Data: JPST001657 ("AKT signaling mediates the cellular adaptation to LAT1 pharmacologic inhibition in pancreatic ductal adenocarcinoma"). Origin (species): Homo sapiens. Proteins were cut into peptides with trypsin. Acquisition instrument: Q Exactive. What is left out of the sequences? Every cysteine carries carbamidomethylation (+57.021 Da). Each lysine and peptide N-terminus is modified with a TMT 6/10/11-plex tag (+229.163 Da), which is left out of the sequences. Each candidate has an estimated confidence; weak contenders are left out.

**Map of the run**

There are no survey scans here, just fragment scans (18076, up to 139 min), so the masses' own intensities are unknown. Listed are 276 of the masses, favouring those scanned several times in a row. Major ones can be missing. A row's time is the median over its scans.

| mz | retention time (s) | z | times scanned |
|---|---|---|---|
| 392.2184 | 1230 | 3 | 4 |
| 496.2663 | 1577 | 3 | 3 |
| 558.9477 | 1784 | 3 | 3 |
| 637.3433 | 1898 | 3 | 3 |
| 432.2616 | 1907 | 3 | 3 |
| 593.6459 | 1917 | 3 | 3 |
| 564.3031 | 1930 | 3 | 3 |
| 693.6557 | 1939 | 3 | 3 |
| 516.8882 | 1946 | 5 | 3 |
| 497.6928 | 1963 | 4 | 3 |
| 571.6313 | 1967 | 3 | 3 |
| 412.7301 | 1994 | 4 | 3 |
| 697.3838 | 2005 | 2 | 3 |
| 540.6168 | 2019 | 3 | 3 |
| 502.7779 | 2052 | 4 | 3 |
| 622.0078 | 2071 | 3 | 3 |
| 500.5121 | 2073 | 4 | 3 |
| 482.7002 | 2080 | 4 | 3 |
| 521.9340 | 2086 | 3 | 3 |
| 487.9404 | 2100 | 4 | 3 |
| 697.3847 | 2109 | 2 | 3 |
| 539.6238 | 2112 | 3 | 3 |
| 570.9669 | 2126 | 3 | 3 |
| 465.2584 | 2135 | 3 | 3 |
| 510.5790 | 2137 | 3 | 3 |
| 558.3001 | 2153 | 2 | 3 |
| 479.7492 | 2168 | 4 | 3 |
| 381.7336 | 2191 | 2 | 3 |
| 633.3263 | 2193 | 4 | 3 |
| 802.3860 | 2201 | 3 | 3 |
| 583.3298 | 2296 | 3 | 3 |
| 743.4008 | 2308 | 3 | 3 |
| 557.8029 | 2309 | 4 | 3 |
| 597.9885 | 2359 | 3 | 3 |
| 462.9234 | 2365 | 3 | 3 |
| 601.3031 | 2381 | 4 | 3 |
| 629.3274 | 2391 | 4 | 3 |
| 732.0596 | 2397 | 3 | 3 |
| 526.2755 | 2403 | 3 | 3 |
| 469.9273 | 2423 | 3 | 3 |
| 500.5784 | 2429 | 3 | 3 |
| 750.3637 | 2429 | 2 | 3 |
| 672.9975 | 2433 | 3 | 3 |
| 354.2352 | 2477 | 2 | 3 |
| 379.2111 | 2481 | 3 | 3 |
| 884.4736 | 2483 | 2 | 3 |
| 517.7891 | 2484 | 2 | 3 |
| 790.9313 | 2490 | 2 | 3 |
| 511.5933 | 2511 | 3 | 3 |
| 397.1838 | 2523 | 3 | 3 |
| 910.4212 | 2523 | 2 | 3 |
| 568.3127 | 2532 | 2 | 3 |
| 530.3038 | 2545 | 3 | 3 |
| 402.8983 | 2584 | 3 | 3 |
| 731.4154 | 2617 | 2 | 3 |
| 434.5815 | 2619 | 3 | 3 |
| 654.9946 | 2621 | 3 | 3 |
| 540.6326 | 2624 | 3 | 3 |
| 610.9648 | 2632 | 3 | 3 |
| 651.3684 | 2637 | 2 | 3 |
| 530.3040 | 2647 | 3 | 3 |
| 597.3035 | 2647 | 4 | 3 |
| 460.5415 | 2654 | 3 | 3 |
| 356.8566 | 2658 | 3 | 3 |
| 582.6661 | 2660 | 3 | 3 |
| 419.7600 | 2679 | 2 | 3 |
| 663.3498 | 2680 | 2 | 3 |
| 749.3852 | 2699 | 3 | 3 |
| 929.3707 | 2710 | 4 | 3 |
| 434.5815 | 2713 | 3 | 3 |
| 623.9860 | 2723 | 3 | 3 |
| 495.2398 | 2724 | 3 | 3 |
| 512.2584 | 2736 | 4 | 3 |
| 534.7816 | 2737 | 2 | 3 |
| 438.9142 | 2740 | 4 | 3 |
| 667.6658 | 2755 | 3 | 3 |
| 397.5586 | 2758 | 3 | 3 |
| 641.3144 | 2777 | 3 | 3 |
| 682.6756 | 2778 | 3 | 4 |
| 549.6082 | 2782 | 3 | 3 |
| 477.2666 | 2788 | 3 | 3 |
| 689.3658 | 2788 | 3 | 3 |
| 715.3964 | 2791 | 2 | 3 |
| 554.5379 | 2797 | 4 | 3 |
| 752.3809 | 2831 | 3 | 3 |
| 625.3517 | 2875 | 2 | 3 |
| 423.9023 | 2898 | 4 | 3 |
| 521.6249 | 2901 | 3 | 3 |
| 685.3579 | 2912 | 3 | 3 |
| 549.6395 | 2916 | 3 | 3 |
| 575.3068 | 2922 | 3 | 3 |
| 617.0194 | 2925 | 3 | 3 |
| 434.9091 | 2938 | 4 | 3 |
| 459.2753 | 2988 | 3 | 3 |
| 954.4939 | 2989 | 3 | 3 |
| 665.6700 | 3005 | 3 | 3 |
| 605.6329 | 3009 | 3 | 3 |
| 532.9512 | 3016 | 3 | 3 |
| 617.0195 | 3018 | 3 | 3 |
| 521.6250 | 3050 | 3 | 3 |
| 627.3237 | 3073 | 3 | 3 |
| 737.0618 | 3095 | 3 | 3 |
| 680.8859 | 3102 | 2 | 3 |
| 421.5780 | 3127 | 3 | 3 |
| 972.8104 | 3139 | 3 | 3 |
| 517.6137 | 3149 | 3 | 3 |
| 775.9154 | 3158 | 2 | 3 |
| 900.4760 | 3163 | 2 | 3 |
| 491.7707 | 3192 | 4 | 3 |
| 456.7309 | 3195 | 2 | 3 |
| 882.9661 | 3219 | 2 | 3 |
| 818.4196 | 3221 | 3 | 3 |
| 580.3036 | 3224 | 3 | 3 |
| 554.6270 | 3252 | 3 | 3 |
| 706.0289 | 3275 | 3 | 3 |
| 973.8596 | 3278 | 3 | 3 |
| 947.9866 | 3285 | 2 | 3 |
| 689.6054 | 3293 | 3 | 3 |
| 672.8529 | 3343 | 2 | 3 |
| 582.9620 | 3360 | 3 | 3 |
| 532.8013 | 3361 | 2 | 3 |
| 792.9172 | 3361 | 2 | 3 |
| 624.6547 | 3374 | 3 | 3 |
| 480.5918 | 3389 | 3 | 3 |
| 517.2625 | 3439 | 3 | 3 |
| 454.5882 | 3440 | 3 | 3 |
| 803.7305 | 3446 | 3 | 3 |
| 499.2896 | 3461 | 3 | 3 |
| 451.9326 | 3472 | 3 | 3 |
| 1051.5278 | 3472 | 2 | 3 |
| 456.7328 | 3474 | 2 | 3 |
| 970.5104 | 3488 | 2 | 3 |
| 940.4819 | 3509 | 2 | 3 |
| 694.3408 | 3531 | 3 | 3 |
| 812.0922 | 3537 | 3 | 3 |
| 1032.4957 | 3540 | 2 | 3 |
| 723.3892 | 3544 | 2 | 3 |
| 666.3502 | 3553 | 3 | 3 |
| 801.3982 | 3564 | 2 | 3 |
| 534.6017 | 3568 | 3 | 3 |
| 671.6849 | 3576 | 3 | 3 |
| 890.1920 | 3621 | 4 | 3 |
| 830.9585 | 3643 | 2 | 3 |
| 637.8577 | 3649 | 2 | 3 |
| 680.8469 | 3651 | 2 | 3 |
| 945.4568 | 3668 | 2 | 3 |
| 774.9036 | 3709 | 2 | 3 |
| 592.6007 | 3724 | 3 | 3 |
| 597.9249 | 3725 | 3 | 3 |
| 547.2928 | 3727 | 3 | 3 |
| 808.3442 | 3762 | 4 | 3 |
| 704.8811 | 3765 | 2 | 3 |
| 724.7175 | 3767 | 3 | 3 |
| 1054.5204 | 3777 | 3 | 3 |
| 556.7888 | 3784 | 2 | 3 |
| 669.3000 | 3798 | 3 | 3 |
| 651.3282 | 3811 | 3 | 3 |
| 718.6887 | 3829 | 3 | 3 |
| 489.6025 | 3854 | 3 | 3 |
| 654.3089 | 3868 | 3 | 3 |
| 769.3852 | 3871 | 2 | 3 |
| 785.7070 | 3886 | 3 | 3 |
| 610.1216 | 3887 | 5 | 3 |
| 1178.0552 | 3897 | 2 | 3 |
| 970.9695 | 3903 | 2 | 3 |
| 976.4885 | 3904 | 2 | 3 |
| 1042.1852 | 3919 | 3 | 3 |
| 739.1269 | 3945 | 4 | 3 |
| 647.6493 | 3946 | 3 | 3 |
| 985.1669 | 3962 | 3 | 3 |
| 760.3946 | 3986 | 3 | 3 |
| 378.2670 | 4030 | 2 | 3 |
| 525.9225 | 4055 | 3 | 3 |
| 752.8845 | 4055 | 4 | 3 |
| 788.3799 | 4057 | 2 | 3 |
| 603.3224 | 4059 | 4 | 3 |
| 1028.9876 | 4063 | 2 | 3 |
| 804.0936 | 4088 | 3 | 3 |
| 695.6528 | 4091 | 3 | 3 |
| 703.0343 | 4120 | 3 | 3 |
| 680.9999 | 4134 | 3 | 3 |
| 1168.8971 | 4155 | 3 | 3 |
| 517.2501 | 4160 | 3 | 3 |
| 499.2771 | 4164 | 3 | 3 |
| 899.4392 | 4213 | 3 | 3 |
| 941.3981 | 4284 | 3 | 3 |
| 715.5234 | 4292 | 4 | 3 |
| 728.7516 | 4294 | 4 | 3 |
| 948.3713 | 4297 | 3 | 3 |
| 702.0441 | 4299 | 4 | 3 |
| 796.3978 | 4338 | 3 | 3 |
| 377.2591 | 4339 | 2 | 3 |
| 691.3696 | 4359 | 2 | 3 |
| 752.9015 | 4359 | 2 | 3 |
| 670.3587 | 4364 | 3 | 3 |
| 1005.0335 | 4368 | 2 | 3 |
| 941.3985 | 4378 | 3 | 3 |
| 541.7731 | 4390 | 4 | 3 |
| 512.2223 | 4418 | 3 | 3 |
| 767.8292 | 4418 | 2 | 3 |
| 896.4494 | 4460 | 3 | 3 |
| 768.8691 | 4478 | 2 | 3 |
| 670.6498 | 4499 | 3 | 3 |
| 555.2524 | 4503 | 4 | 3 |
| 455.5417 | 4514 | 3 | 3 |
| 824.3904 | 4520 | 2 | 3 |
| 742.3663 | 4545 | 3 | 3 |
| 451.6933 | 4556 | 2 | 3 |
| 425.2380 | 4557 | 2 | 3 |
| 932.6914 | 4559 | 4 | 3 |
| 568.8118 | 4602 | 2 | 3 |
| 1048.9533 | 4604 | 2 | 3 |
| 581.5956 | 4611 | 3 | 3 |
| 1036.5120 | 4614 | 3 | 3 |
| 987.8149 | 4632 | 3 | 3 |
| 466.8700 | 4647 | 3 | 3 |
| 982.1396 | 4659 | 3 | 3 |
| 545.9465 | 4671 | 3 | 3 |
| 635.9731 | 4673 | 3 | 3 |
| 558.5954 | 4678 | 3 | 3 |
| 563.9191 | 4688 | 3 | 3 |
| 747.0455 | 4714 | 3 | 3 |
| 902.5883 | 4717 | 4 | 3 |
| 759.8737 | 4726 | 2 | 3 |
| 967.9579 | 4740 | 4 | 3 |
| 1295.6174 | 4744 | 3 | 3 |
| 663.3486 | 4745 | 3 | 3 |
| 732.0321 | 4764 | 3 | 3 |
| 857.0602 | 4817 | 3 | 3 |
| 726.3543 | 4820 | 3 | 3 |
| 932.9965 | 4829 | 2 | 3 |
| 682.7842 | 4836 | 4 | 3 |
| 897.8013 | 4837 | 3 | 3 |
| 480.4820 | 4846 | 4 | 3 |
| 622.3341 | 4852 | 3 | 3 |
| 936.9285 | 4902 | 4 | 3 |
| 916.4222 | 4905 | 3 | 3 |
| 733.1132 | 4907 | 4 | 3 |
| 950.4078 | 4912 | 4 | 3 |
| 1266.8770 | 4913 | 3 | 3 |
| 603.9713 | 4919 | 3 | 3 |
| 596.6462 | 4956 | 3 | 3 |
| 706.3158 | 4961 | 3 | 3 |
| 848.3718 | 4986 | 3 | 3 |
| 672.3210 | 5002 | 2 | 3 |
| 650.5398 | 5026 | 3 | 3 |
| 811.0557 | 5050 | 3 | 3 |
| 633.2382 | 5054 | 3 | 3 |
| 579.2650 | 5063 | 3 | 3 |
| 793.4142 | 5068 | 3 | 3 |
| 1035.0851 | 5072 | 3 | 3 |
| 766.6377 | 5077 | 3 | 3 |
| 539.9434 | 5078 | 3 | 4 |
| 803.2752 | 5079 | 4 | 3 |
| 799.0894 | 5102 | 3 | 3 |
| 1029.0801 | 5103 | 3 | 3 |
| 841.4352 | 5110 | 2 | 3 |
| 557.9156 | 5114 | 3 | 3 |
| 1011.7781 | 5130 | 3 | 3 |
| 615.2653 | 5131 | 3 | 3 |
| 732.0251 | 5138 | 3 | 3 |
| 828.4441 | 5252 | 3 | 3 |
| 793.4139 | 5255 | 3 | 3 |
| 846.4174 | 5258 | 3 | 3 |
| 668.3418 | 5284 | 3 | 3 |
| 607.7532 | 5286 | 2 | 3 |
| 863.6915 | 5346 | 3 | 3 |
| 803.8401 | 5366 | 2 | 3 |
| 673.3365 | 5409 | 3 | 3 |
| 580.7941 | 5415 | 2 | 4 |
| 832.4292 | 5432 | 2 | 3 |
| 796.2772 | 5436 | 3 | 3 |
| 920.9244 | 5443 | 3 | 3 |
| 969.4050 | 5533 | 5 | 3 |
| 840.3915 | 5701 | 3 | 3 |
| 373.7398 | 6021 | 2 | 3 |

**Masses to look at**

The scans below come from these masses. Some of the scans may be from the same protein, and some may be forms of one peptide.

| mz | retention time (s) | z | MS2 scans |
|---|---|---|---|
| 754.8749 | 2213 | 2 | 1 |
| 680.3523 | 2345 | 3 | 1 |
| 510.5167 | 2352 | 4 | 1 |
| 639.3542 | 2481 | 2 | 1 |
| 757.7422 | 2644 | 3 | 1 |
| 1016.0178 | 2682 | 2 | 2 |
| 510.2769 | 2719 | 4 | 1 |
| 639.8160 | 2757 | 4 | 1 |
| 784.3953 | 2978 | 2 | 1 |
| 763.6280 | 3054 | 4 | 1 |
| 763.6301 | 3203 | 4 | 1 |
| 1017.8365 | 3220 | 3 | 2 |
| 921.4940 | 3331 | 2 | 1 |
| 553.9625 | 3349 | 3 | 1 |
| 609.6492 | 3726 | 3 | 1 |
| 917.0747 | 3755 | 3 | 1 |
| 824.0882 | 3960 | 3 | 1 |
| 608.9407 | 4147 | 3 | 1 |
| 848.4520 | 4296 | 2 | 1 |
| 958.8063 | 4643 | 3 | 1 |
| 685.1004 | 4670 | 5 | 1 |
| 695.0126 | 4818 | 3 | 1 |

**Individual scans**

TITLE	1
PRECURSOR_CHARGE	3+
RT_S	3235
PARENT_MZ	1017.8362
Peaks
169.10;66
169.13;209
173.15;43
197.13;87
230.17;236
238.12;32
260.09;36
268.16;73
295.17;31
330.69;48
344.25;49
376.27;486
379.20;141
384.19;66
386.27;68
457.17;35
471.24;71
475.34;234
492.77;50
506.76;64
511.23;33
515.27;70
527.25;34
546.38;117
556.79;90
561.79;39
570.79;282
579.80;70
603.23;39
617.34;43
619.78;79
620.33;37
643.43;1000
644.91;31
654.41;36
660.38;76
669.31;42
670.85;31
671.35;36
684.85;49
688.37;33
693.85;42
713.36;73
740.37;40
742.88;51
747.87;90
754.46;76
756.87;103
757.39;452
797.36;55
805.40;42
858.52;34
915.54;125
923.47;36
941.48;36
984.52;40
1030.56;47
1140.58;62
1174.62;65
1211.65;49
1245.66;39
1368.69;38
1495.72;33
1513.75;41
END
Annotation:
y1 376.27
y2 475.34
y3 546.38
y4 643.43
y6 858.52
y7 915.54
y10 1174.62
y11 1245.66
b1 386.27
b3 617.34
b4 688.37
b9 2+ 619.78
b10 2+ 669.31
y5-NH3 754.46
b4-NH3 671.35
b5-H3PO4 757.39
b5-H3PO4 2+ 379.20
b7-H3PO4 941.48
b7-H3PO4 2+ 471.24
b7-H2O 2+ 511.23
b8-H3PO4 2+ 506.76
b9-H3PO4 1140.58
b9-H3PO4 2+ 570.79
b10-H3PO4 2+ 620.33
b11-H3PO4 1368.69
b11-H3PO4 2+ 684.85
b12-H3PO4 2+ 713.36
b13-H3PO4 2+ 756.87
b14-H3PO4 2+ 805.40
a4 660.38
internal-PA 169.10
internal-PV-CO 169.13
internal-PV 197.13
internal-GSD 260.09
internal-PVA 268.16
internal-PSAQ 384.19
internal-PVAGSD 527.25
cleaved tag 230.17
Sequences that fit:
  RACAS[+79.9663]PSAQVEGSPVAGSDGSQPAVK - very high, 99%
From: Leucine-rich repeat and WD repeat-containing protein 1 (LRWD1, Q9UFC0)

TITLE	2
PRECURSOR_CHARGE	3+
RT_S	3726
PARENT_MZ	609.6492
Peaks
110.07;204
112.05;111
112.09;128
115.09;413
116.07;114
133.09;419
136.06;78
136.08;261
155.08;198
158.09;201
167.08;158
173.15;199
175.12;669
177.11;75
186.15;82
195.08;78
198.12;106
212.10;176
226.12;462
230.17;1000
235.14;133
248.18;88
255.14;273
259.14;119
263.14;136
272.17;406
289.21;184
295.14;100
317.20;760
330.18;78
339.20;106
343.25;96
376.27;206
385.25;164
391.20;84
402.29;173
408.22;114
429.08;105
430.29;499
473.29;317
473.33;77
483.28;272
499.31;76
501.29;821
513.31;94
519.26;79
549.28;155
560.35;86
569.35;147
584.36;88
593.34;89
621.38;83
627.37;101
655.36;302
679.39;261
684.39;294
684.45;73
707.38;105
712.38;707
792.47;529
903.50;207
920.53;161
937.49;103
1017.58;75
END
Annotation:
y1 175.12
y2 272.17
y3 385.25
y4 513.31
b1 317.20
b3 501.29
b5 655.36
b6 712.38
b8 937.49
y1-NH3 158.09
y2-NH3 255.14
y5-NH3 593.34
y6-H3PO4 679.39
y7-H3PO4 792.47
y8-H3PO4 920.53
y9-H3PO4 1017.58
y9-H2O 2+ 549.28
b3-H2O 483.28
a1 289.21
a3 473.29
a5 627.37
a6 684.39
internal-PG 155.08
internal-PQ-CO 198.12
internal-PGG 212.10
internal-PQ 226.12
internal-PQL 339.20
imm. R-NH3 112.09
cleaved tag 230.17
Sequences that fit:
  SPSPGGPQLS[+79.9663]PQLPR - very high, 99%
From: Nck-associated protein 5-like (NCKAP5L, Q9HCH0)

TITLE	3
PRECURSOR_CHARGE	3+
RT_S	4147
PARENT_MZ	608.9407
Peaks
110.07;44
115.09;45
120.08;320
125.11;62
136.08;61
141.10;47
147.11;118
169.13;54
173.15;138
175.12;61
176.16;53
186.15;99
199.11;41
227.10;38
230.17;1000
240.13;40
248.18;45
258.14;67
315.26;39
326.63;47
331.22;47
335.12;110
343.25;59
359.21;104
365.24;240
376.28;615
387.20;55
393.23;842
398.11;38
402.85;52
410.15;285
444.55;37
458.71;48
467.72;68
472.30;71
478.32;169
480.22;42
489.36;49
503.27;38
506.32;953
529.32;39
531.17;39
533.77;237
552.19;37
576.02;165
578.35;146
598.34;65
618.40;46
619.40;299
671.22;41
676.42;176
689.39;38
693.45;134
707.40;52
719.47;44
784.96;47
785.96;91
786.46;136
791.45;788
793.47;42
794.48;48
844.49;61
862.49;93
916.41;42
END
Annotation: no ion series assigned
Sequences that fit: unknown

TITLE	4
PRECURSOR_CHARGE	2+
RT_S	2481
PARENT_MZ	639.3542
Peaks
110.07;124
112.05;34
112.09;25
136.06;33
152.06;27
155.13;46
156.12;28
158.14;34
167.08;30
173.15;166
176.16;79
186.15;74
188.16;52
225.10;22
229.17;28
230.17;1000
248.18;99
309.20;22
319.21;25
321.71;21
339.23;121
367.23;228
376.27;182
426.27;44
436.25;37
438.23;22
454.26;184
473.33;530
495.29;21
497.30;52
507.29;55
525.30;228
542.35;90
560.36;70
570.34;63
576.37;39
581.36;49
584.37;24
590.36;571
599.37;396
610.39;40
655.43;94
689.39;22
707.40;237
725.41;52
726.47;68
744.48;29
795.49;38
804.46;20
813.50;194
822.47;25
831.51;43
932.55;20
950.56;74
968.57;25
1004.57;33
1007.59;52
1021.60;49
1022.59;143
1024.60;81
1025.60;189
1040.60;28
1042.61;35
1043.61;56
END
Annotation:
y1 376.27
y2 473.33
b1 367.23
b2 454.26
b3 525.30
y3-H3PO4 542.35
y4-H3PO4 655.43
y5-H3PO4 726.47
y6-H3PO4 813.50
b2-H2O 436.25
b3-H2O 507.29
b5-H3PO4 707.40
b6-H3PO4 804.46
a1 339.23
a2 426.27
a3 497.30
parent-H3PO4 2+ 590.36
imm. H 110.07
cleaved tag 230.17
Sequences that fit:
  HSAIS[+79.9663]PK - very high, 99%
From: Zinc finger CCCH domain-containing protein 8 (ZC3H8, Q8N5P1)

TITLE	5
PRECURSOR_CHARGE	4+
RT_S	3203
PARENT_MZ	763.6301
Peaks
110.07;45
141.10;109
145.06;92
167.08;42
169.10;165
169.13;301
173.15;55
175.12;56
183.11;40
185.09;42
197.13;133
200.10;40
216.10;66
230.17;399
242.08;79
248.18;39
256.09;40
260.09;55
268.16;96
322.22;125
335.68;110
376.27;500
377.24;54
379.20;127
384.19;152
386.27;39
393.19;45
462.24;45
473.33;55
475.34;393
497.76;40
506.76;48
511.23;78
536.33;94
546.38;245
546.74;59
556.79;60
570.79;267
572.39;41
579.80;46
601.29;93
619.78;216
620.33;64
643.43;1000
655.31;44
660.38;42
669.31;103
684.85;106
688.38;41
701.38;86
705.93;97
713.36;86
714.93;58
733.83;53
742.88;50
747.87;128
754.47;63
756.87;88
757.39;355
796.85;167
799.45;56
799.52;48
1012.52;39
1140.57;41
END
Same neutral mass as scan 1, in a different charge state. The peaks in common include scan 1's b1, b4, b9 2+, b10 2+, y1, y2, y3 and y4.
Annotation:
y1 376.27
y2 475.34
y3 546.38
y4 643.43
y4 2+ 322.22
b1 386.27
b4 688.38
b9 2+ 619.78
b10 2+ 669.31
b11 2+ 733.83
y5-NH3 754.47
b5-H3PO4 757.39
b5-H3PO4 2+ 379.20
b7-H2O 2+ 511.23
b8-H3PO4 1012.52
b8-H3PO4 2+ 506.76
b8-H2O 2+ 546.74
b9-H3PO4 1140.57
b9-H3PO4 2+ 570.79
b10-H3PO4 2+ 620.33
b11-H3PO4 2+ 684.85
b12-H3PO4 2+ 713.36
b13-H3PO4 2+ 756.87
b13-H2O 2+ 796.85
a4 660.38
internal-PA-CO 141.10
internal-GS 145.06
internal-PS-H2O 167.08
internal-PA 169.10
internal-PV-CO 169.13
internal-PS 185.09
internal-PV 197.13
internal-AQ 200.10
internal-SQ 216.10
internal-GSD-H2O 242.08
internal-GSD 260.09
internal-PVA 268.16
internal-PSAQ 384.19
cleaved tag 230.17
Sequences that fit:
  RACAS[+79.9663]PSAQVEGSPVAGSDGSQPAVK - very high, 98%
From: Leucine-rich repeat and WD repeat-containing protein 1 (LRWD1, Q9UFC0)

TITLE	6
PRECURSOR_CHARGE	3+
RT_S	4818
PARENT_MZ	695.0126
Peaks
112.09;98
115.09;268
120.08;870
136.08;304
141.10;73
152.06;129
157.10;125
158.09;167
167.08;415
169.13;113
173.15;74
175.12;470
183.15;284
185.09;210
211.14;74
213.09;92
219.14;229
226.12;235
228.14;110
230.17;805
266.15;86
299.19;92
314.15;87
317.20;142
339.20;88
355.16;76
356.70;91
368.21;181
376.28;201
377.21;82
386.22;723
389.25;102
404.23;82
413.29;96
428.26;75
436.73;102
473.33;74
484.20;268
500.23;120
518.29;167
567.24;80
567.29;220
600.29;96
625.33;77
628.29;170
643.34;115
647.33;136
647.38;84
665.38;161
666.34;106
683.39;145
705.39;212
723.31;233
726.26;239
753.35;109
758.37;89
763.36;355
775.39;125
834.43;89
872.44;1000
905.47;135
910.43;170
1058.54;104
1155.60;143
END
Annotation:
y1 175.12
y3 389.25
y4 518.29
y5 647.33
y6 775.39
y7 872.44
y7 2+ 436.73
y9 1058.54
y10 1155.60
b1 317.20
b2 484.20
y1-NH3 158.09
y6-NH3 758.37
b2-H3PO4 386.22
b5-H3PO4 683.39
b5-H2O 763.36
b6-H2O 910.43
internal-PS-CO 157.10
internal-PS-H2O 167.08
internal-PL-CO 183.15
internal-PS 185.09
internal-PL 211.14
internal-PQ 226.12
internal-PQE 355.16
imm. R-NH3 112.09
imm. F 120.08
cleaved tag 230.17
Sequences that fit:
  SS[+79.9663]PLSFPSVPQEETLR - high, 95%
From: Zinc finger protein 777 (ZNF777, Q9ULD5)

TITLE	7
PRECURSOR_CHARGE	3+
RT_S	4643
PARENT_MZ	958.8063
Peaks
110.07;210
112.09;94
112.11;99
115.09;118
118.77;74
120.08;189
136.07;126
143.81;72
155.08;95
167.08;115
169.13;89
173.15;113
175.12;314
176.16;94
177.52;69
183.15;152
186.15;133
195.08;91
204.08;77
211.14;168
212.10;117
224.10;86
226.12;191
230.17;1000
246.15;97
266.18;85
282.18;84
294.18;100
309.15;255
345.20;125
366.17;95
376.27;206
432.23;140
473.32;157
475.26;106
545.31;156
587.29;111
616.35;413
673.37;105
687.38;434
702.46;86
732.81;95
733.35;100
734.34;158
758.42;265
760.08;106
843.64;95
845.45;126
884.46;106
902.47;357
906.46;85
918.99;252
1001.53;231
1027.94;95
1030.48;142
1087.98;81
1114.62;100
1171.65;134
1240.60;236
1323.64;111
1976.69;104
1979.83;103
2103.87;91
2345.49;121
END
Annotation:
y1 175.12
y2 246.15
y4 475.26
y6 733.35
y9 1030.48
y11 1240.60
b1 345.20
b2 432.23
b3 545.31
b4 616.35
b5 687.38
b6 758.42
b7 845.45
b8 902.47
b9 1001.53
b10 1114.62
b11 1171.65
y12-H3PO4 1323.64
b8-H2O 884.46
internal-GGP 212.10
internal-PLA 282.18
imm. R-NH3 112.09
cleaved tag 230.17
Sequences that fit:
  DSLAAASGVLGGPQT[+79.9663]PLAPEEETQAR - very high, 99%
From: Choline/ethanolamine transporter FLVCR1 (FLVCR1, Q9Y5Y0)

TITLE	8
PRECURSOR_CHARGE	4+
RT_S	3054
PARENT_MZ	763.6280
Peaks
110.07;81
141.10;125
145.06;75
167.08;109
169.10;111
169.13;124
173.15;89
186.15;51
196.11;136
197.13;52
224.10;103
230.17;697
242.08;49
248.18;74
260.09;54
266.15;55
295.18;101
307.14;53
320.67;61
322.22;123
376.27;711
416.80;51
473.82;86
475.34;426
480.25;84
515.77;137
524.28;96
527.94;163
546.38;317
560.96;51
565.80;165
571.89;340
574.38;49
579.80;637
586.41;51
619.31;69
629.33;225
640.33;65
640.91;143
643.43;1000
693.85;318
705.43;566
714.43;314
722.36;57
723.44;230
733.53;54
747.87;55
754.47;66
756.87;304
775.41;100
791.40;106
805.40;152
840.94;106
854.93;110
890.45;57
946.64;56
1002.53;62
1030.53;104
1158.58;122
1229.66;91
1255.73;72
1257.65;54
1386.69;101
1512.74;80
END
The same neutral mass as scan 1, at another charge, but 3 min earlier. A modification may sit on another residue here, which would move the fragments between the two sites. Shared peaks include that scan's y1, y2, y3 and y4.
Annotation:
y1 376.27
y2 475.34
y3 546.38
y4 643.43
y4 2+ 322.22
b5 775.41
b7 2+ 480.25
b8 1030.53
b8 2+ 515.77
b9 1158.58
b9 2+ 579.80
b10 1257.65
b10 2+ 629.33
b11 1386.69
b11 2+ 693.85
b12 2+ 722.36
y5-NH3 754.47
b13-H3PO4 1512.74
b13-H3PO4 2+ 756.87
b14-H3PO4 2+ 805.40
b15-H3PO4 2+ 854.93
b16-H3PO4 2+ 890.45
a8 1002.53
a10 1229.66
internal-PA-CO 141.10
internal-GS 145.06
internal-PA 169.10
internal-PV-CO 169.13
internal-PV 197.13
internal-GSD-H2O 242.08
internal-GSD 260.09
cleaved tag 230.17
Sequences that fit:
  RACASPSAQVEGS[+79.9663]PVAGSDGSQPAVK - very high, 99%
From: Leucine-rich repeat and WD repeat-containing protein 1 (LRWD1, Q9UFC0)

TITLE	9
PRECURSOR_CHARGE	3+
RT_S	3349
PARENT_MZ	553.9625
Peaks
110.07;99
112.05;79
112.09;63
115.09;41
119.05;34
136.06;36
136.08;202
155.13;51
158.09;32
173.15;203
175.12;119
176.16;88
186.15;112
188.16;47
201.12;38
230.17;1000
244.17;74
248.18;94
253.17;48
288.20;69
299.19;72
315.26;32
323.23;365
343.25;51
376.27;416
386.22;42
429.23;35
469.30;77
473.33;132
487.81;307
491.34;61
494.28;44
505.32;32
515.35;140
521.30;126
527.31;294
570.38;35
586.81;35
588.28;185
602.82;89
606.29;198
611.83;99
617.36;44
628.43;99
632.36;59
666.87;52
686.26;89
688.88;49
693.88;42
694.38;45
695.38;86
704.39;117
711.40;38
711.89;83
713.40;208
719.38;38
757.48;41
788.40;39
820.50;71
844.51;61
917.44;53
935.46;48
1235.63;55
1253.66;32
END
Annotation:
y1 376.27
y3 2+ 323.23
y6 2+ 487.81
y9 2+ 632.36
b4 686.26
y2-NH3 515.35
y3-NH3 628.43
y4-NH3 757.48
y5-NH3 844.51
b2-H3PO4 386.22
b4-H3PO4 588.28
b6-H3PO4 788.40
b7-H3PO4 917.44
parent-H3PO4 3+ 521.30
imm. R-NH3 112.09
cleaved tag 230.17
Sequences that fit:
  S[+79.9663]SSDLSEIRK - high, 90%
From: Sentrin-specific protease 7 (SENP7, Q9BQF6)

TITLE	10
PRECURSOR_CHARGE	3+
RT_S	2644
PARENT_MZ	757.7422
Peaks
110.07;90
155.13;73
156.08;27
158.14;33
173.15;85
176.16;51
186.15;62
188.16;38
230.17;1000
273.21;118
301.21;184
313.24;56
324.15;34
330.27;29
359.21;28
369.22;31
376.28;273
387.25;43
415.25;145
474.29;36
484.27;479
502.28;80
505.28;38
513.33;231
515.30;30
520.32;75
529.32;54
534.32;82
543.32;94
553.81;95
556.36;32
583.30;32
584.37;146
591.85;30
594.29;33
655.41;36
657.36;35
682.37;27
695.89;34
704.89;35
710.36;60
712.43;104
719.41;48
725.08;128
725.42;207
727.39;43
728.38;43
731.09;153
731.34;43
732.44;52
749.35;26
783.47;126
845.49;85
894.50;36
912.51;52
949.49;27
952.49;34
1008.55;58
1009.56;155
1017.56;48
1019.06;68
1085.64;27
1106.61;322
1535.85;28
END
Annotation:
y1 376.28
y2 513.33
y3 584.37
y4 655.41
y5 712.43
y6 783.47
y7 912.51
y8 1009.56
y8 2+ 505.28
y9 1106.61
y9 2+ 553.81
y10 2+ 732.44
y12 2+ 845.49
b1 301.21
b2 415.25
b6 2+ 583.30
y7-H2O 894.50
b3-H3PO4 484.27
b5-H3PO4 710.36
b6-H3PO4 2+ 534.32
b9-H3PO4 2+ 695.89
a1 273.21
a2 387.25
parent-H3PO4 3+ 725.08
internal-PPE 324.15
imm. H 110.07
cleaved tag 230.17
parent-H3PO4 3+ M+1 725.42
Sequences that fit:
  ANS[+79.9663]PEKPPEAGAAHK - very high, 99%
From: Leucine-rich repeat and WD repeat-containing protein 1 (LRWD1, Q9UFC0)

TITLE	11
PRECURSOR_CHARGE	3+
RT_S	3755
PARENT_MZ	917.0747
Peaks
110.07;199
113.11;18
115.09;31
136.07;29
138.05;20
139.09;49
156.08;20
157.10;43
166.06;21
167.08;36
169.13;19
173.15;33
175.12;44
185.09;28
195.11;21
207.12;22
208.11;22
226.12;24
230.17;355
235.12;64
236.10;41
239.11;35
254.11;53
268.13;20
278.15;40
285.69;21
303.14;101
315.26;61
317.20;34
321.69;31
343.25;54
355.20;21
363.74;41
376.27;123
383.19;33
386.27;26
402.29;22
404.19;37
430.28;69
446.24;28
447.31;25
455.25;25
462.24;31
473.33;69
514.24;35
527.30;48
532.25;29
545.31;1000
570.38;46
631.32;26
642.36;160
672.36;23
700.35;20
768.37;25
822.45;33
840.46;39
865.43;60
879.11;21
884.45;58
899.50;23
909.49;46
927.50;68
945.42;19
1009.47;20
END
Annotation:
y2 303.14
y3 404.19
y4 532.25
y5 631.32
y6 768.37
y7 865.43
b1 343.25
b2 430.28
b3 545.31
b4 642.36
b6 840.46
b7 927.50
y4-H2O 514.24
b3-H2O 527.30
b6-H2O 822.45
b7-H2O 909.49
a1 315.26
a2 402.29
a7 899.50
internal-SP-CO 157.10
internal-SP-H2O 167.08
internal-SP 185.09
internal-PP 195.11
internal-PH-CO 207.12
internal-PH 235.12
internal-TH 239.11
internal-PPTS 383.19
internal-PHVQ 462.24
internal-PHVQTH 700.35
imm. H 110.07
cleaved tag 230.17
Sequences that fit:
  LSDPPTSPSS[+79.9663]PSQM[+15.9949]M[+15.9949]PHVQTHF - low, 50%
  LSDPPTSPSSPS[+79.9663]QM[+15.9949]M[+15.9949]PHVQTHF - very low, 15%
  LSDPPTSPS[+79.9663]SPSQM[+15.9949]M[+15.9949]PHVQTHF - very low, 15%
  LSDPPTS[+79.9663]PSSPSQM[+15.9949]M[+15.9949]PHVQTHF - very low, 15%
From: Myotubularin (MTM1, Q13496)

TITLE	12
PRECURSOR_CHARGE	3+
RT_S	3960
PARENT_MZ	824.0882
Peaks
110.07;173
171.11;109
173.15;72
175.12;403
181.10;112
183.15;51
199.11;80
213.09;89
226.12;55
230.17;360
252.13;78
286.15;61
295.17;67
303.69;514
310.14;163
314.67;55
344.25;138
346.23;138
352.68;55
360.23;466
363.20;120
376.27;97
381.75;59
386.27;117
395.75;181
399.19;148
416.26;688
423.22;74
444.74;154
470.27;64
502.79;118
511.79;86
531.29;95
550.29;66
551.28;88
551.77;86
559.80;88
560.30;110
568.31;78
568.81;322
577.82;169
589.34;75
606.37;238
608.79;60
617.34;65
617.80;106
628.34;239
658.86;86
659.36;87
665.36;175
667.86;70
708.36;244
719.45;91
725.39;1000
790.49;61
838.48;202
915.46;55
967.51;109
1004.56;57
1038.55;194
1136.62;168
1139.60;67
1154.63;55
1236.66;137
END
Annotation:
y1 175.12
y3 416.26
y4 531.29
y5 628.34
y5 2+ 314.67
y6 725.39
y6 2+ 363.20
y7 838.48
y8 967.51
y9 1038.55
y10 1139.60
y11 1236.66
b1 386.27
b3 2+ 352.68
b5 2+ 444.74
b8 2+ 617.80
y2-NH3 286.15
y6-NH3 708.36
b3-H3PO4 606.37
b3-H3PO4 2+ 303.69
b4-H3PO4 719.45
b4-H3PO4 2+ 360.23
b5-H3PO4 790.49
b5-H3PO4 2+ 395.75
b7-H3PO4 2+ 511.79
b7-H2O 2+ 551.77
b8-H3PO4 1136.62
b8-H3PO4 2+ 568.81
b8-H2O 2+ 608.79
b9-H3PO4 2+ 617.34
b10-H3PO4 2+ 667.86
internal-PT-CO 171.11
internal-PT-H2O 181.10
internal-PT 199.11
internal-PD 213.09
internal-PPD 310.14
internal-PTAE 399.19
internal-IPPD 423.22
internal-PPDLQ 551.28
imm. H 110.07
cleaved tag 230.17
Sequences that fit:
  RHT[+79.9663]LAMTNPTAEIPPDLQR - very high, 99%
From: Isoform 4 of Serine/threonine-protein kinase SIK3 (SIK3, Q9Y2K2-8)

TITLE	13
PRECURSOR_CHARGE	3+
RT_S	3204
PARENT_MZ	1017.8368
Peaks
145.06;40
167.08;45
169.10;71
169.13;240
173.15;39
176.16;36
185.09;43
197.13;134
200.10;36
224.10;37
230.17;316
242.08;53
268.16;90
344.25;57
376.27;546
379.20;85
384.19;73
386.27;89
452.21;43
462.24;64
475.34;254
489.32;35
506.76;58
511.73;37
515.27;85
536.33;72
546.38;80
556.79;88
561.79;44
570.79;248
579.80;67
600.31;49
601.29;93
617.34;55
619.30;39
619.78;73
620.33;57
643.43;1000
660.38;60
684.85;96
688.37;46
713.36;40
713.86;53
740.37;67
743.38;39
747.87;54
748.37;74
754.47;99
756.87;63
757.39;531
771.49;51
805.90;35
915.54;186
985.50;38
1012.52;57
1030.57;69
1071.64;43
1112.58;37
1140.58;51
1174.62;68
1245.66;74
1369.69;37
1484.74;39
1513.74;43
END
Same precursor as scan 1. Shared peaks include that scan's b9 2+, y1, y2, y3, y4, y7, y10 and y11.
Annotation:
y1 376.27
y2 475.34
y3 546.38
y4 643.43
y5 771.49
y7 915.54
y8 1030.57
y10 1174.62
y11 1245.66
b1 386.27
b3 617.34
b4 688.37
b9 2+ 619.78
y5-NH3 754.47
b3-NH3 600.31
b5-H3PO4 757.39
b5-H3PO4 2+ 379.20
b8-H3PO4 1012.52
b8-H3PO4 2+ 506.76
b9-H3PO4 1140.58
b9-H3PO4 2+ 570.79
b10-H3PO4 2+ 620.33
b11-H3PO4 2+ 684.85
b12-H3PO4 2+ 713.36
b13-H3PO4 2+ 756.87
a4 660.38
internal-GS 145.06
internal-PS-H2O 167.08
internal-PA 169.10
internal-PV-CO 169.13
internal-PS 185.09
internal-PV 197.13
internal-AQ 200.10
internal-PVA 268.16
internal-PSAQ 384.19
cleaved tag 230.17
b12-H3PO4 2+ M+1 713.86
Sequences that fit:
  RACAS[+79.9663]PSAQVEGSPVAGSDGSQPAVK - very high, 98%
From: Leucine-rich repeat and WD repeat-containing protein 1 (LRWD1, Q9UFC0)

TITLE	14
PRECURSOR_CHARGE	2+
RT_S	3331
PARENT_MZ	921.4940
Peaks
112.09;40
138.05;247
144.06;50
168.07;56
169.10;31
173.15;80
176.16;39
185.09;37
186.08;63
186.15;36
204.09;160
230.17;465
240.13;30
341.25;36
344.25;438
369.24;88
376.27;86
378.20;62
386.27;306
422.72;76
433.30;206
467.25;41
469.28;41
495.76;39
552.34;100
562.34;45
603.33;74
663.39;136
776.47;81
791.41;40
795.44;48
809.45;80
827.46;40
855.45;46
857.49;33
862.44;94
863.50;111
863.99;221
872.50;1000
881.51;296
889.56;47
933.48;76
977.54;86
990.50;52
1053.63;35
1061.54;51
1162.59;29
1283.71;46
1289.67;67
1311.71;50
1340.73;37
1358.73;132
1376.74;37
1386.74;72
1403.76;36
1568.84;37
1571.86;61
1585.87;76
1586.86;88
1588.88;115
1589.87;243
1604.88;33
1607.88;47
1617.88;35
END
Annotation:
y1 376.27
y2 433.30
y3 562.34
y4 663.39
y5 776.47
y6 889.56
b1 386.27
y11-H3PO4 1358.73
b3-H3PO4 552.34
b6-H3PO4 855.45
b10-H3PO4 1311.71
parent-H3PO4 2+ 872.50
imm. R-NH3 112.09
cleaved tag 230.17
Sequences that fit:
  RPS[+79.9663]SSEIITEGK - low, 45%
  RPSSS[+79.9663]EIITEGK - very low, 30%
  RPSS[+79.9663]SEIITEGK - very low, 20%
From: Sentrin-specific protease 7 (SENP7, Q9BQF6)

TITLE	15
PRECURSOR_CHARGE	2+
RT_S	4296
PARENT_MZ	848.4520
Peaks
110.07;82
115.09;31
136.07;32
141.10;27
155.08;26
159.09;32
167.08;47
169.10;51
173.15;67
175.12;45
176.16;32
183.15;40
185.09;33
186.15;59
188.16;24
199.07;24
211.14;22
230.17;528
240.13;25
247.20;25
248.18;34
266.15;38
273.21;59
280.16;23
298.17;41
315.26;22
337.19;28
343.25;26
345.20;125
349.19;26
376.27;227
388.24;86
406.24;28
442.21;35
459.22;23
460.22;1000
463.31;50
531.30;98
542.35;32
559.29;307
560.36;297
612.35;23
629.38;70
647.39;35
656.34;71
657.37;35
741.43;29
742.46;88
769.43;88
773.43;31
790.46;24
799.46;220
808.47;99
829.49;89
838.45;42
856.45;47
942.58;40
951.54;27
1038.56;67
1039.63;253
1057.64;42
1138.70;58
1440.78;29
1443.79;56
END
Annotation:
y1 376.27
y2 463.31
y3 560.36
b1 345.20
b2 460.22
b3 559.29
b4 656.34
b5 769.43
b6 856.45
y3-H2O 542.35
y4-H3PO4 629.38
y5-H3PO4 742.46
y6-H3PO4 829.49
y7-H3PO4 942.58
y8-H3PO4 1039.63
y9-H3PO4 1138.70
b2-H2O 442.21
b6-H2O 838.45
b7-H2O 951.54
b8-H3PO4 1038.56
a3 531.30
a5 741.43
parent-H3PO4 2+ 799.46
internal-PS-H2O 167.08
internal-PL-CO 183.15
internal-PS 185.09
internal-PL 211.14
internal-PLS-H2O 280.16
internal-PLS 298.17
cleaved tag 230.17
Sequences that fit:
  DDVPLSLS[+79.9663]PSK - very high, 98%
From: Leucine-rich repeat and WD repeat-containing protein 1 (LRWD1, Q9UFC0)

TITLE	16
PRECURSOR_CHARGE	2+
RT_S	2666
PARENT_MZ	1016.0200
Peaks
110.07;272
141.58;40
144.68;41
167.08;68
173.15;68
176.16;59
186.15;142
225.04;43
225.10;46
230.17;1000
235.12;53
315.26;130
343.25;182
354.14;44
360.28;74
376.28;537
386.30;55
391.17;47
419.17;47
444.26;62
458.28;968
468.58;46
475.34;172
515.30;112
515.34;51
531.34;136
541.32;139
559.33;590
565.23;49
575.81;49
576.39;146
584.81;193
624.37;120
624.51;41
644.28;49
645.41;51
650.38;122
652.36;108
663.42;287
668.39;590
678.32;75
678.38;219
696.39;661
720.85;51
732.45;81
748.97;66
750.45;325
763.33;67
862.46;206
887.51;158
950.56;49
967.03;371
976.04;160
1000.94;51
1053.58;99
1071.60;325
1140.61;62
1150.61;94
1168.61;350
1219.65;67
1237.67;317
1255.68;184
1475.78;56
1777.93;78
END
Annotation:
y1 376.28
y2 475.34
y3 576.39
y4 663.42
y5 750.45
y6 887.51
y8 1071.60
b1 343.25
b2 458.28
b3 559.33
b4 696.39
y4-H2O 645.41
y5-H2O 732.45
y8-H2O 1053.58
y9-H3PO4 1140.61
y10-H3PO4 1237.67
y12-H3PO4 1475.78
b3-H2O 541.32
b4-H2O 678.38
b6-H3PO4 862.46
a1 315.26
a3 531.34
a4 668.39
parent-H3PO4 2+ 967.03
internal-SH 225.10
internal-HP 235.12
internal-DTH 354.14
imm. H 110.07
cleaved tag 230.17
Sequences that fit:
  IDTHPS[+79.9663]PSHSSTVK - very high, 98%
From: THO complex subunit 2 (THOC2, Q8NI27)

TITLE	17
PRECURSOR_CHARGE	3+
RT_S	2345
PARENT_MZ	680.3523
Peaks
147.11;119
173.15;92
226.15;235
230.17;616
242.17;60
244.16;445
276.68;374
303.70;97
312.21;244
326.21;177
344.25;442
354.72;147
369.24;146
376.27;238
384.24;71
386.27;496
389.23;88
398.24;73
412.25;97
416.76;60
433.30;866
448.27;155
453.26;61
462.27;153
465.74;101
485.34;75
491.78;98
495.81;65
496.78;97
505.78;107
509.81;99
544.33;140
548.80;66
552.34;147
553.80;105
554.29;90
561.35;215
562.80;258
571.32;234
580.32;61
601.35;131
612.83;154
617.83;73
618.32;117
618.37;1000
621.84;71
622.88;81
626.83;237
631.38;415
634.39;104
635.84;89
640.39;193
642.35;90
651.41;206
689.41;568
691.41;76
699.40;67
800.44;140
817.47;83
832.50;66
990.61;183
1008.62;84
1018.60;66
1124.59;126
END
Annotation:
y1 376.27
y2 433.30
y3 561.35
y4 618.37
y5 689.41
y6 817.47
b1 386.27
b2 2+ 242.17
y3-NH3 544.33
y4-NH3 601.35
y6-NH3 800.44
b3-H3PO4 552.34
b3-H3PO4 2+ 276.68
b4-H3PO4 651.41
b4-H3PO4 2+ 326.21
b5-H3PO4 2+ 354.72
b6-H3PO4 2+ 398.24
b7-H3PO4 2+ 462.27
b8-H3PO4 2+ 505.78
b9-H3PO4 1124.59
b9-H3PO4 2+ 562.80
b10-H3PO4 2+ 626.83
cleaved tag 230.17
Sequences that fit:
  RPS[+79.9663]VGSQSNQAGQGK - very high, 99%
From: Histone lysine demethylase PHF8 (PHF8, Q9UPP1)

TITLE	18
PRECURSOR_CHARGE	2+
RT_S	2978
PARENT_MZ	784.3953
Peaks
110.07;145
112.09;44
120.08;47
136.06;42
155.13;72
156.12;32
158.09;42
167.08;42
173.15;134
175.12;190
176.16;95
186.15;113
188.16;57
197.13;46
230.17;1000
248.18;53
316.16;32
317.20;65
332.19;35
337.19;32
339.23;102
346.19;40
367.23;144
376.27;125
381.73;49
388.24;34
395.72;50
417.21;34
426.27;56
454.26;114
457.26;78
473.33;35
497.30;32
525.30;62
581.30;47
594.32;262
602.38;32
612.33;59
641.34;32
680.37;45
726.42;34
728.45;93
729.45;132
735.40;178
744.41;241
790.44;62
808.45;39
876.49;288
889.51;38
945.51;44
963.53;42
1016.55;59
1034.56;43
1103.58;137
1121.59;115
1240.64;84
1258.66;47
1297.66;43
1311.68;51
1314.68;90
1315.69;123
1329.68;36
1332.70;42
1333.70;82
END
Annotation:
y1 175.12
y5 581.30
y6 680.37
y8 876.49
b1 367.23
b2 454.26
b3 525.30
y1-NH3 158.09
y3-NH3 316.16
y4-NH3 417.21
y9-H3PO4 945.51
y10-H3PO4 1016.55
y11-H3PO4 1103.58
b4-H3PO4 594.32
b6-H3PO4 790.44
b6-H3PO4 2+ 395.72
b7-H3PO4 889.51
a1 339.23
a2 426.27
a3 497.30
parent-H3PO4 2+ 735.40
imm. H 110.07
imm. R-NH3 112.09
imm. F 120.08
cleaved tag 230.17
Sequences that fit:
  HSAS[+79.9663]PVVFTSAR - very high, 99%
From: Signal-induced proliferation-associated 1-like protein 1 (SIPA1L1, O43166)

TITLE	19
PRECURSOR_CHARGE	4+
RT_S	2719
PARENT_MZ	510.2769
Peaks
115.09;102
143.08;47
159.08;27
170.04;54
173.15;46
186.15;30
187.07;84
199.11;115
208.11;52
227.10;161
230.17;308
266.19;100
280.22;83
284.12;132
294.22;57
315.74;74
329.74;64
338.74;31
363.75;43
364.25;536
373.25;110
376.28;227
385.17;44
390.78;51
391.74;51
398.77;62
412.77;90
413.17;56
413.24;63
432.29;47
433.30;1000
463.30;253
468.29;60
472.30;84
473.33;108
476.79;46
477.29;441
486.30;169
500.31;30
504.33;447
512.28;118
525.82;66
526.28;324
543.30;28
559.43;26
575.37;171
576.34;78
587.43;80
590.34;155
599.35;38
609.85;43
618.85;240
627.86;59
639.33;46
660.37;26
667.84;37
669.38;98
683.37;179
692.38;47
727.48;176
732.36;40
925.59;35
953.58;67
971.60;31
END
Annotation:
y1 376.28
y2 433.30
y3 504.33
y4 575.37
b1 587.43
b1 2+ 294.22
b2 2+ 329.74
b3 2+ 413.24
b5 2+ 526.28
b7 2+ 639.33
b8 2+ 667.84
b9 2+ 732.36
b3-H3PO4 727.48
b3-H3PO4 2+ 364.25
b4-H3PO4 2+ 412.77
b5-H3PO4 953.58
b5-H3PO4 2+ 477.29
b6-H3PO4 2+ 525.82
b7-H3PO4 2+ 590.34
b8-H3PO4 2+ 618.85
b9-H3PO4 2+ 683.37
a1 559.43
internal-AA-CO 115.09
internal-AA 143.08
internal-EG-CO 159.08
internal-EG 187.07
internal-PE-CO 199.11
internal-PE 227.10
internal-PEG 284.12
internal-EPEG 413.17
cleaved tag 230.17
Sequences that fit:
  KAS[+79.9663]PEPEGEAAGK - very high, 99%
From: Interferon regulatory factor 2-binding protein 1 (IRF2BP1, Q8IU81)

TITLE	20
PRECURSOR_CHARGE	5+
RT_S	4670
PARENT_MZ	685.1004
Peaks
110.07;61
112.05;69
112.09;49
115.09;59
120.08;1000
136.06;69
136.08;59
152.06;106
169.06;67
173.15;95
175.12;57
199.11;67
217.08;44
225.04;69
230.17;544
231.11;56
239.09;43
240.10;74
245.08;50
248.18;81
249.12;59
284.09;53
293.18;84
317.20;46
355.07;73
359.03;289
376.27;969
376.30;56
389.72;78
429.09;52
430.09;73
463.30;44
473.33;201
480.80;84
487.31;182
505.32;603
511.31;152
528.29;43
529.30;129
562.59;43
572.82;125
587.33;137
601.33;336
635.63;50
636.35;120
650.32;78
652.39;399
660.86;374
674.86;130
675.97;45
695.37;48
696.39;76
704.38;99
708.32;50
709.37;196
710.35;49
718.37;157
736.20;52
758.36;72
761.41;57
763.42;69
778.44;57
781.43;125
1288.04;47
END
Annotation: no ion series assigned
Sequences that fit: unidentified

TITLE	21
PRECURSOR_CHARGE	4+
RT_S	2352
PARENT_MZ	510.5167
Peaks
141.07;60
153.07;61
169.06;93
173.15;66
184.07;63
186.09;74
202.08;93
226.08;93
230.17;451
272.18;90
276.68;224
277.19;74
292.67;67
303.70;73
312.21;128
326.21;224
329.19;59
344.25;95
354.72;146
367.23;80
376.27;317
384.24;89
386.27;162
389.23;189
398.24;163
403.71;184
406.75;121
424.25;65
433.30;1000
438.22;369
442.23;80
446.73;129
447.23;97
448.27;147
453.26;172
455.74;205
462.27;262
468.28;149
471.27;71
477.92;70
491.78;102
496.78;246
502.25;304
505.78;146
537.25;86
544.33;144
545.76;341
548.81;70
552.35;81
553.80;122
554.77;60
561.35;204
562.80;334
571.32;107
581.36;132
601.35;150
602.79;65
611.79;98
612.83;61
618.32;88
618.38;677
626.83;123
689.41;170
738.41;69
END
Same neutral mass as scan 17, at another charge and at about the same time. Recurring here: that scan's b1, y1, y2, y3, y4 and y5.
Annotation:
y1 376.27
y2 433.30
y3 561.35
y4 618.38
y5 689.41
b1 386.27
b5 2+ 403.71
b6 2+ 447.23
b8 2+ 554.77
b9 2+ 611.79
y3-NH3 544.33
y4-NH3 601.35
b3-H3PO4 552.35
b3-H3PO4 2+ 276.68
b4-H3PO4 2+ 326.21
b5-H3PO4 2+ 354.72
b6-H3PO4 2+ 398.24
b6-H2O 2+ 438.22
b7-H3PO4 2+ 462.27
b7-H2O 2+ 502.25
b8-H3PO4 2+ 505.78
b8-H2O 2+ 545.76
b9-H3PO4 2+ 562.80
b9-H2O 2+ 602.79
b10-H3PO4 2+ 626.83
internal-SN-H2O 184.07
internal-GQ 186.09
internal-SN 202.08
cleaved tag 230.17
Sequences that fit:
  RPS[+79.9663]VGSQSNQAGQGK - very high, 99%
From: Histone lysine demethylase PHF8 (PHF8, Q9UPP1)

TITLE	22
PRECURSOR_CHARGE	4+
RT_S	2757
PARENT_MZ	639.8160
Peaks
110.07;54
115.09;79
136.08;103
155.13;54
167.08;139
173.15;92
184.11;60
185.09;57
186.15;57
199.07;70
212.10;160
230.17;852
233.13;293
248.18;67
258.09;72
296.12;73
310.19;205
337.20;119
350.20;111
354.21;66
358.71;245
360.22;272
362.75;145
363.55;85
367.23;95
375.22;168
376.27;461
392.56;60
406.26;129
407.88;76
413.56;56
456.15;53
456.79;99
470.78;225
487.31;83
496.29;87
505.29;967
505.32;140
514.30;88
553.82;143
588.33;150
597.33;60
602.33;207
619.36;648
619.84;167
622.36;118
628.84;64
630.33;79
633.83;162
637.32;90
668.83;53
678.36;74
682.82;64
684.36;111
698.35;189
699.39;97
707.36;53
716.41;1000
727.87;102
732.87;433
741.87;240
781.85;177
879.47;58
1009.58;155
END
Annotation:
y1 376.27
y3 619.36
y4 716.41
y4 2+ 358.71
y5 879.47
b1 367.23
b2 2+ 362.75
b3 2+ 406.26
b4 2+ 470.78
b7 2+ 682.82
y2-H2O 487.31
y3-NH3 602.33
y4-NH3 699.39
y4-NH3 2+ 350.20
b5-H3PO4 1009.58
b5-H3PO4 2+ 505.29
b6-H3PO4 2+ 553.82
b7-H3PO4 2+ 633.83
b8-H3PO4 2+ 698.35
b9-H3PO4 2+ 741.87
b9-H2O 2+ 781.85
internal-SP-H2O 167.08
internal-PN-CO 184.11
internal-SP 185.09
internal-PN 212.10
internal-PC 258.09
imm. H 110.07
imm. Y 136.08
cleaved tag 230.17
Sequences that fit:
  HKSES[+79.9663]PCESPYPNEK - very high, 99%
From: THO complex subunit 2 (THOC2, Q8NI27)

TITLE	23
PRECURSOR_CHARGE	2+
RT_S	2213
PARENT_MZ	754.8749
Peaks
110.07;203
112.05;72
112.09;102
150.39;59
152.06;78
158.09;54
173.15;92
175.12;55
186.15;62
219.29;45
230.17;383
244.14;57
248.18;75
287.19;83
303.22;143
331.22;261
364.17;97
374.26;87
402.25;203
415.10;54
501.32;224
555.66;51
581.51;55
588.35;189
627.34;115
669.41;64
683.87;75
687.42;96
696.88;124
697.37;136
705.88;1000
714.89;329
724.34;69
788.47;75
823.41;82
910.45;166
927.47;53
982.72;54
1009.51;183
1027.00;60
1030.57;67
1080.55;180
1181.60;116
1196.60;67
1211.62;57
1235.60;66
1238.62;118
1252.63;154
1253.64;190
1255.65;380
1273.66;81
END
Annotation:
y1 175.12
b1 331.22
b2 402.25
b3 501.32
b4 588.35
b5 687.42
b6 788.47
b9 1030.57
y1-NH3 158.09
y2-H3PO4 244.14
y7-H3PO4 724.34
y8-H3PO4 823.41
y9-H3PO4 910.45
y10-H3PO4 1009.51
y11-H3PO4 1080.55
b5-H2O 669.41
a1 303.22
a2 374.26
parent-H3PO4 2+ 705.88
imm. H 110.07
imm. R-NH3 112.09
cleaved tag 230.17
Sequences that fit:
  TAVSVTQGGHS[+79.9663]R - very high, 99%
From: Pre-B-cell leukemia transcription factor 2 (PBX2, P40425)

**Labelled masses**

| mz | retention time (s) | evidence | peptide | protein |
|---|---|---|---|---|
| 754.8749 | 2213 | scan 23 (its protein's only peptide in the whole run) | TAVSVTQGGHS[+79.9663]R | PBX2 (rests on one peptide) |
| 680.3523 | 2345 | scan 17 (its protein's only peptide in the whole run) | RPS[+79.9663]VGSQSNQAGQGK | PHF8 (rests on one peptide) |
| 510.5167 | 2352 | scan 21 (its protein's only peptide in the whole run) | RPS[+79.9663]VGSQSNQAGQGK | PHF8 (rests on one peptide) |
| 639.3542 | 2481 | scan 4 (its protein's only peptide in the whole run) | HSAIS[+79.9663]PK | ZC3H8 (rests on one peptide) |
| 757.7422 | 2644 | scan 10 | ANS[+79.9663]PEKPPEAGAAHK | LRWD1 |
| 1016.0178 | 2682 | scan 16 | IDTHPS[+79.9663]PSHSSTVK | THOC2 |
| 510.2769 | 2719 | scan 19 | KAS[+79.9663]PEPEGEAAGK | IRF2BP1 |
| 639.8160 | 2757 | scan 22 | HKSES[+79.9663]PCESPYPNEK | THOC2 |
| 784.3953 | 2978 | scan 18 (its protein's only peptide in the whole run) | HSAS[+79.9663]PVVFTSAR | SIPA1L1 (rests on one peptide) |
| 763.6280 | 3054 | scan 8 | RACASPSAQVEGS[+79.9663]PVAGSDGSQPAVK | LRWD1 |
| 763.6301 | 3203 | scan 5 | RACAS[+79.9663]PSAQVEGSPVAGSDGSQPAVK | LRWD1 |
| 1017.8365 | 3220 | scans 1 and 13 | RACAS[+79.9663]PSAQVEGSPVAGSDGSQPAVK | LRWD1 |
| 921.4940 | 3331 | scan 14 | RPS[+79.9663]SSEIITEGK (site uncertain) | SENP7 |
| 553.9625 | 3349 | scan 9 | S[+79.9663]SSDLSEIRK | SENP7 |
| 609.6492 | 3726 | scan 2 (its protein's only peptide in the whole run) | SPSPGGPQLS[+79.9663]PQLPR | NCKAP5L (rests on one peptide) |
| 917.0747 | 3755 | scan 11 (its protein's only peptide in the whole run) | LSDPPTSPSS[+79.9663]PSQM[+15.9949]M[+15.9949]PHVQTHF (site uncertain) | MTM1 (rests on one peptide) |
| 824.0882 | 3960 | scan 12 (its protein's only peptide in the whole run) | RHT[+79.9663]LAMTNPTAEIPPDLQR | SIK3 (rests on one peptide) |
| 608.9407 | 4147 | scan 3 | unknown | - |
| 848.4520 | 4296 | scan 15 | DDVPLSLS[+79.9663]PSK | LRWD1 |
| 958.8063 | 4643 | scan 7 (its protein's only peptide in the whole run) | DSLAAASGVLGGPQT[+79.9663]PLAPEEETQAR | FLVCR1 (rests on one peptide) |
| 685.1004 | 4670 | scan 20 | unknown | - |
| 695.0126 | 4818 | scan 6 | SS[+79.9663]PLSFPSVPQEETLR | ZNF777 |

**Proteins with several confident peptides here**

- Scans 1, 5, 8, 10, 13 and 15: 3 peptides of Leucine-rich repeat and WD repeat-containing protein 1 (LRWD1, Q9UFC0). These scans cover residues 210-224 and 236-272 of its 647 residues.
- Scans 9 and 14: 2 peptides of Sentrin-specific protease 7 (SENP7, Q9BQF6). These scans cover residues 9-20 and 24-33 of its 1050 residues.
- Scans 16 and 22: 2 peptides of THO complex subunit 2 (THOC2, Q8NI27). These scans cover residues 1412-1425 and 1512-1526 of its 1593 residues.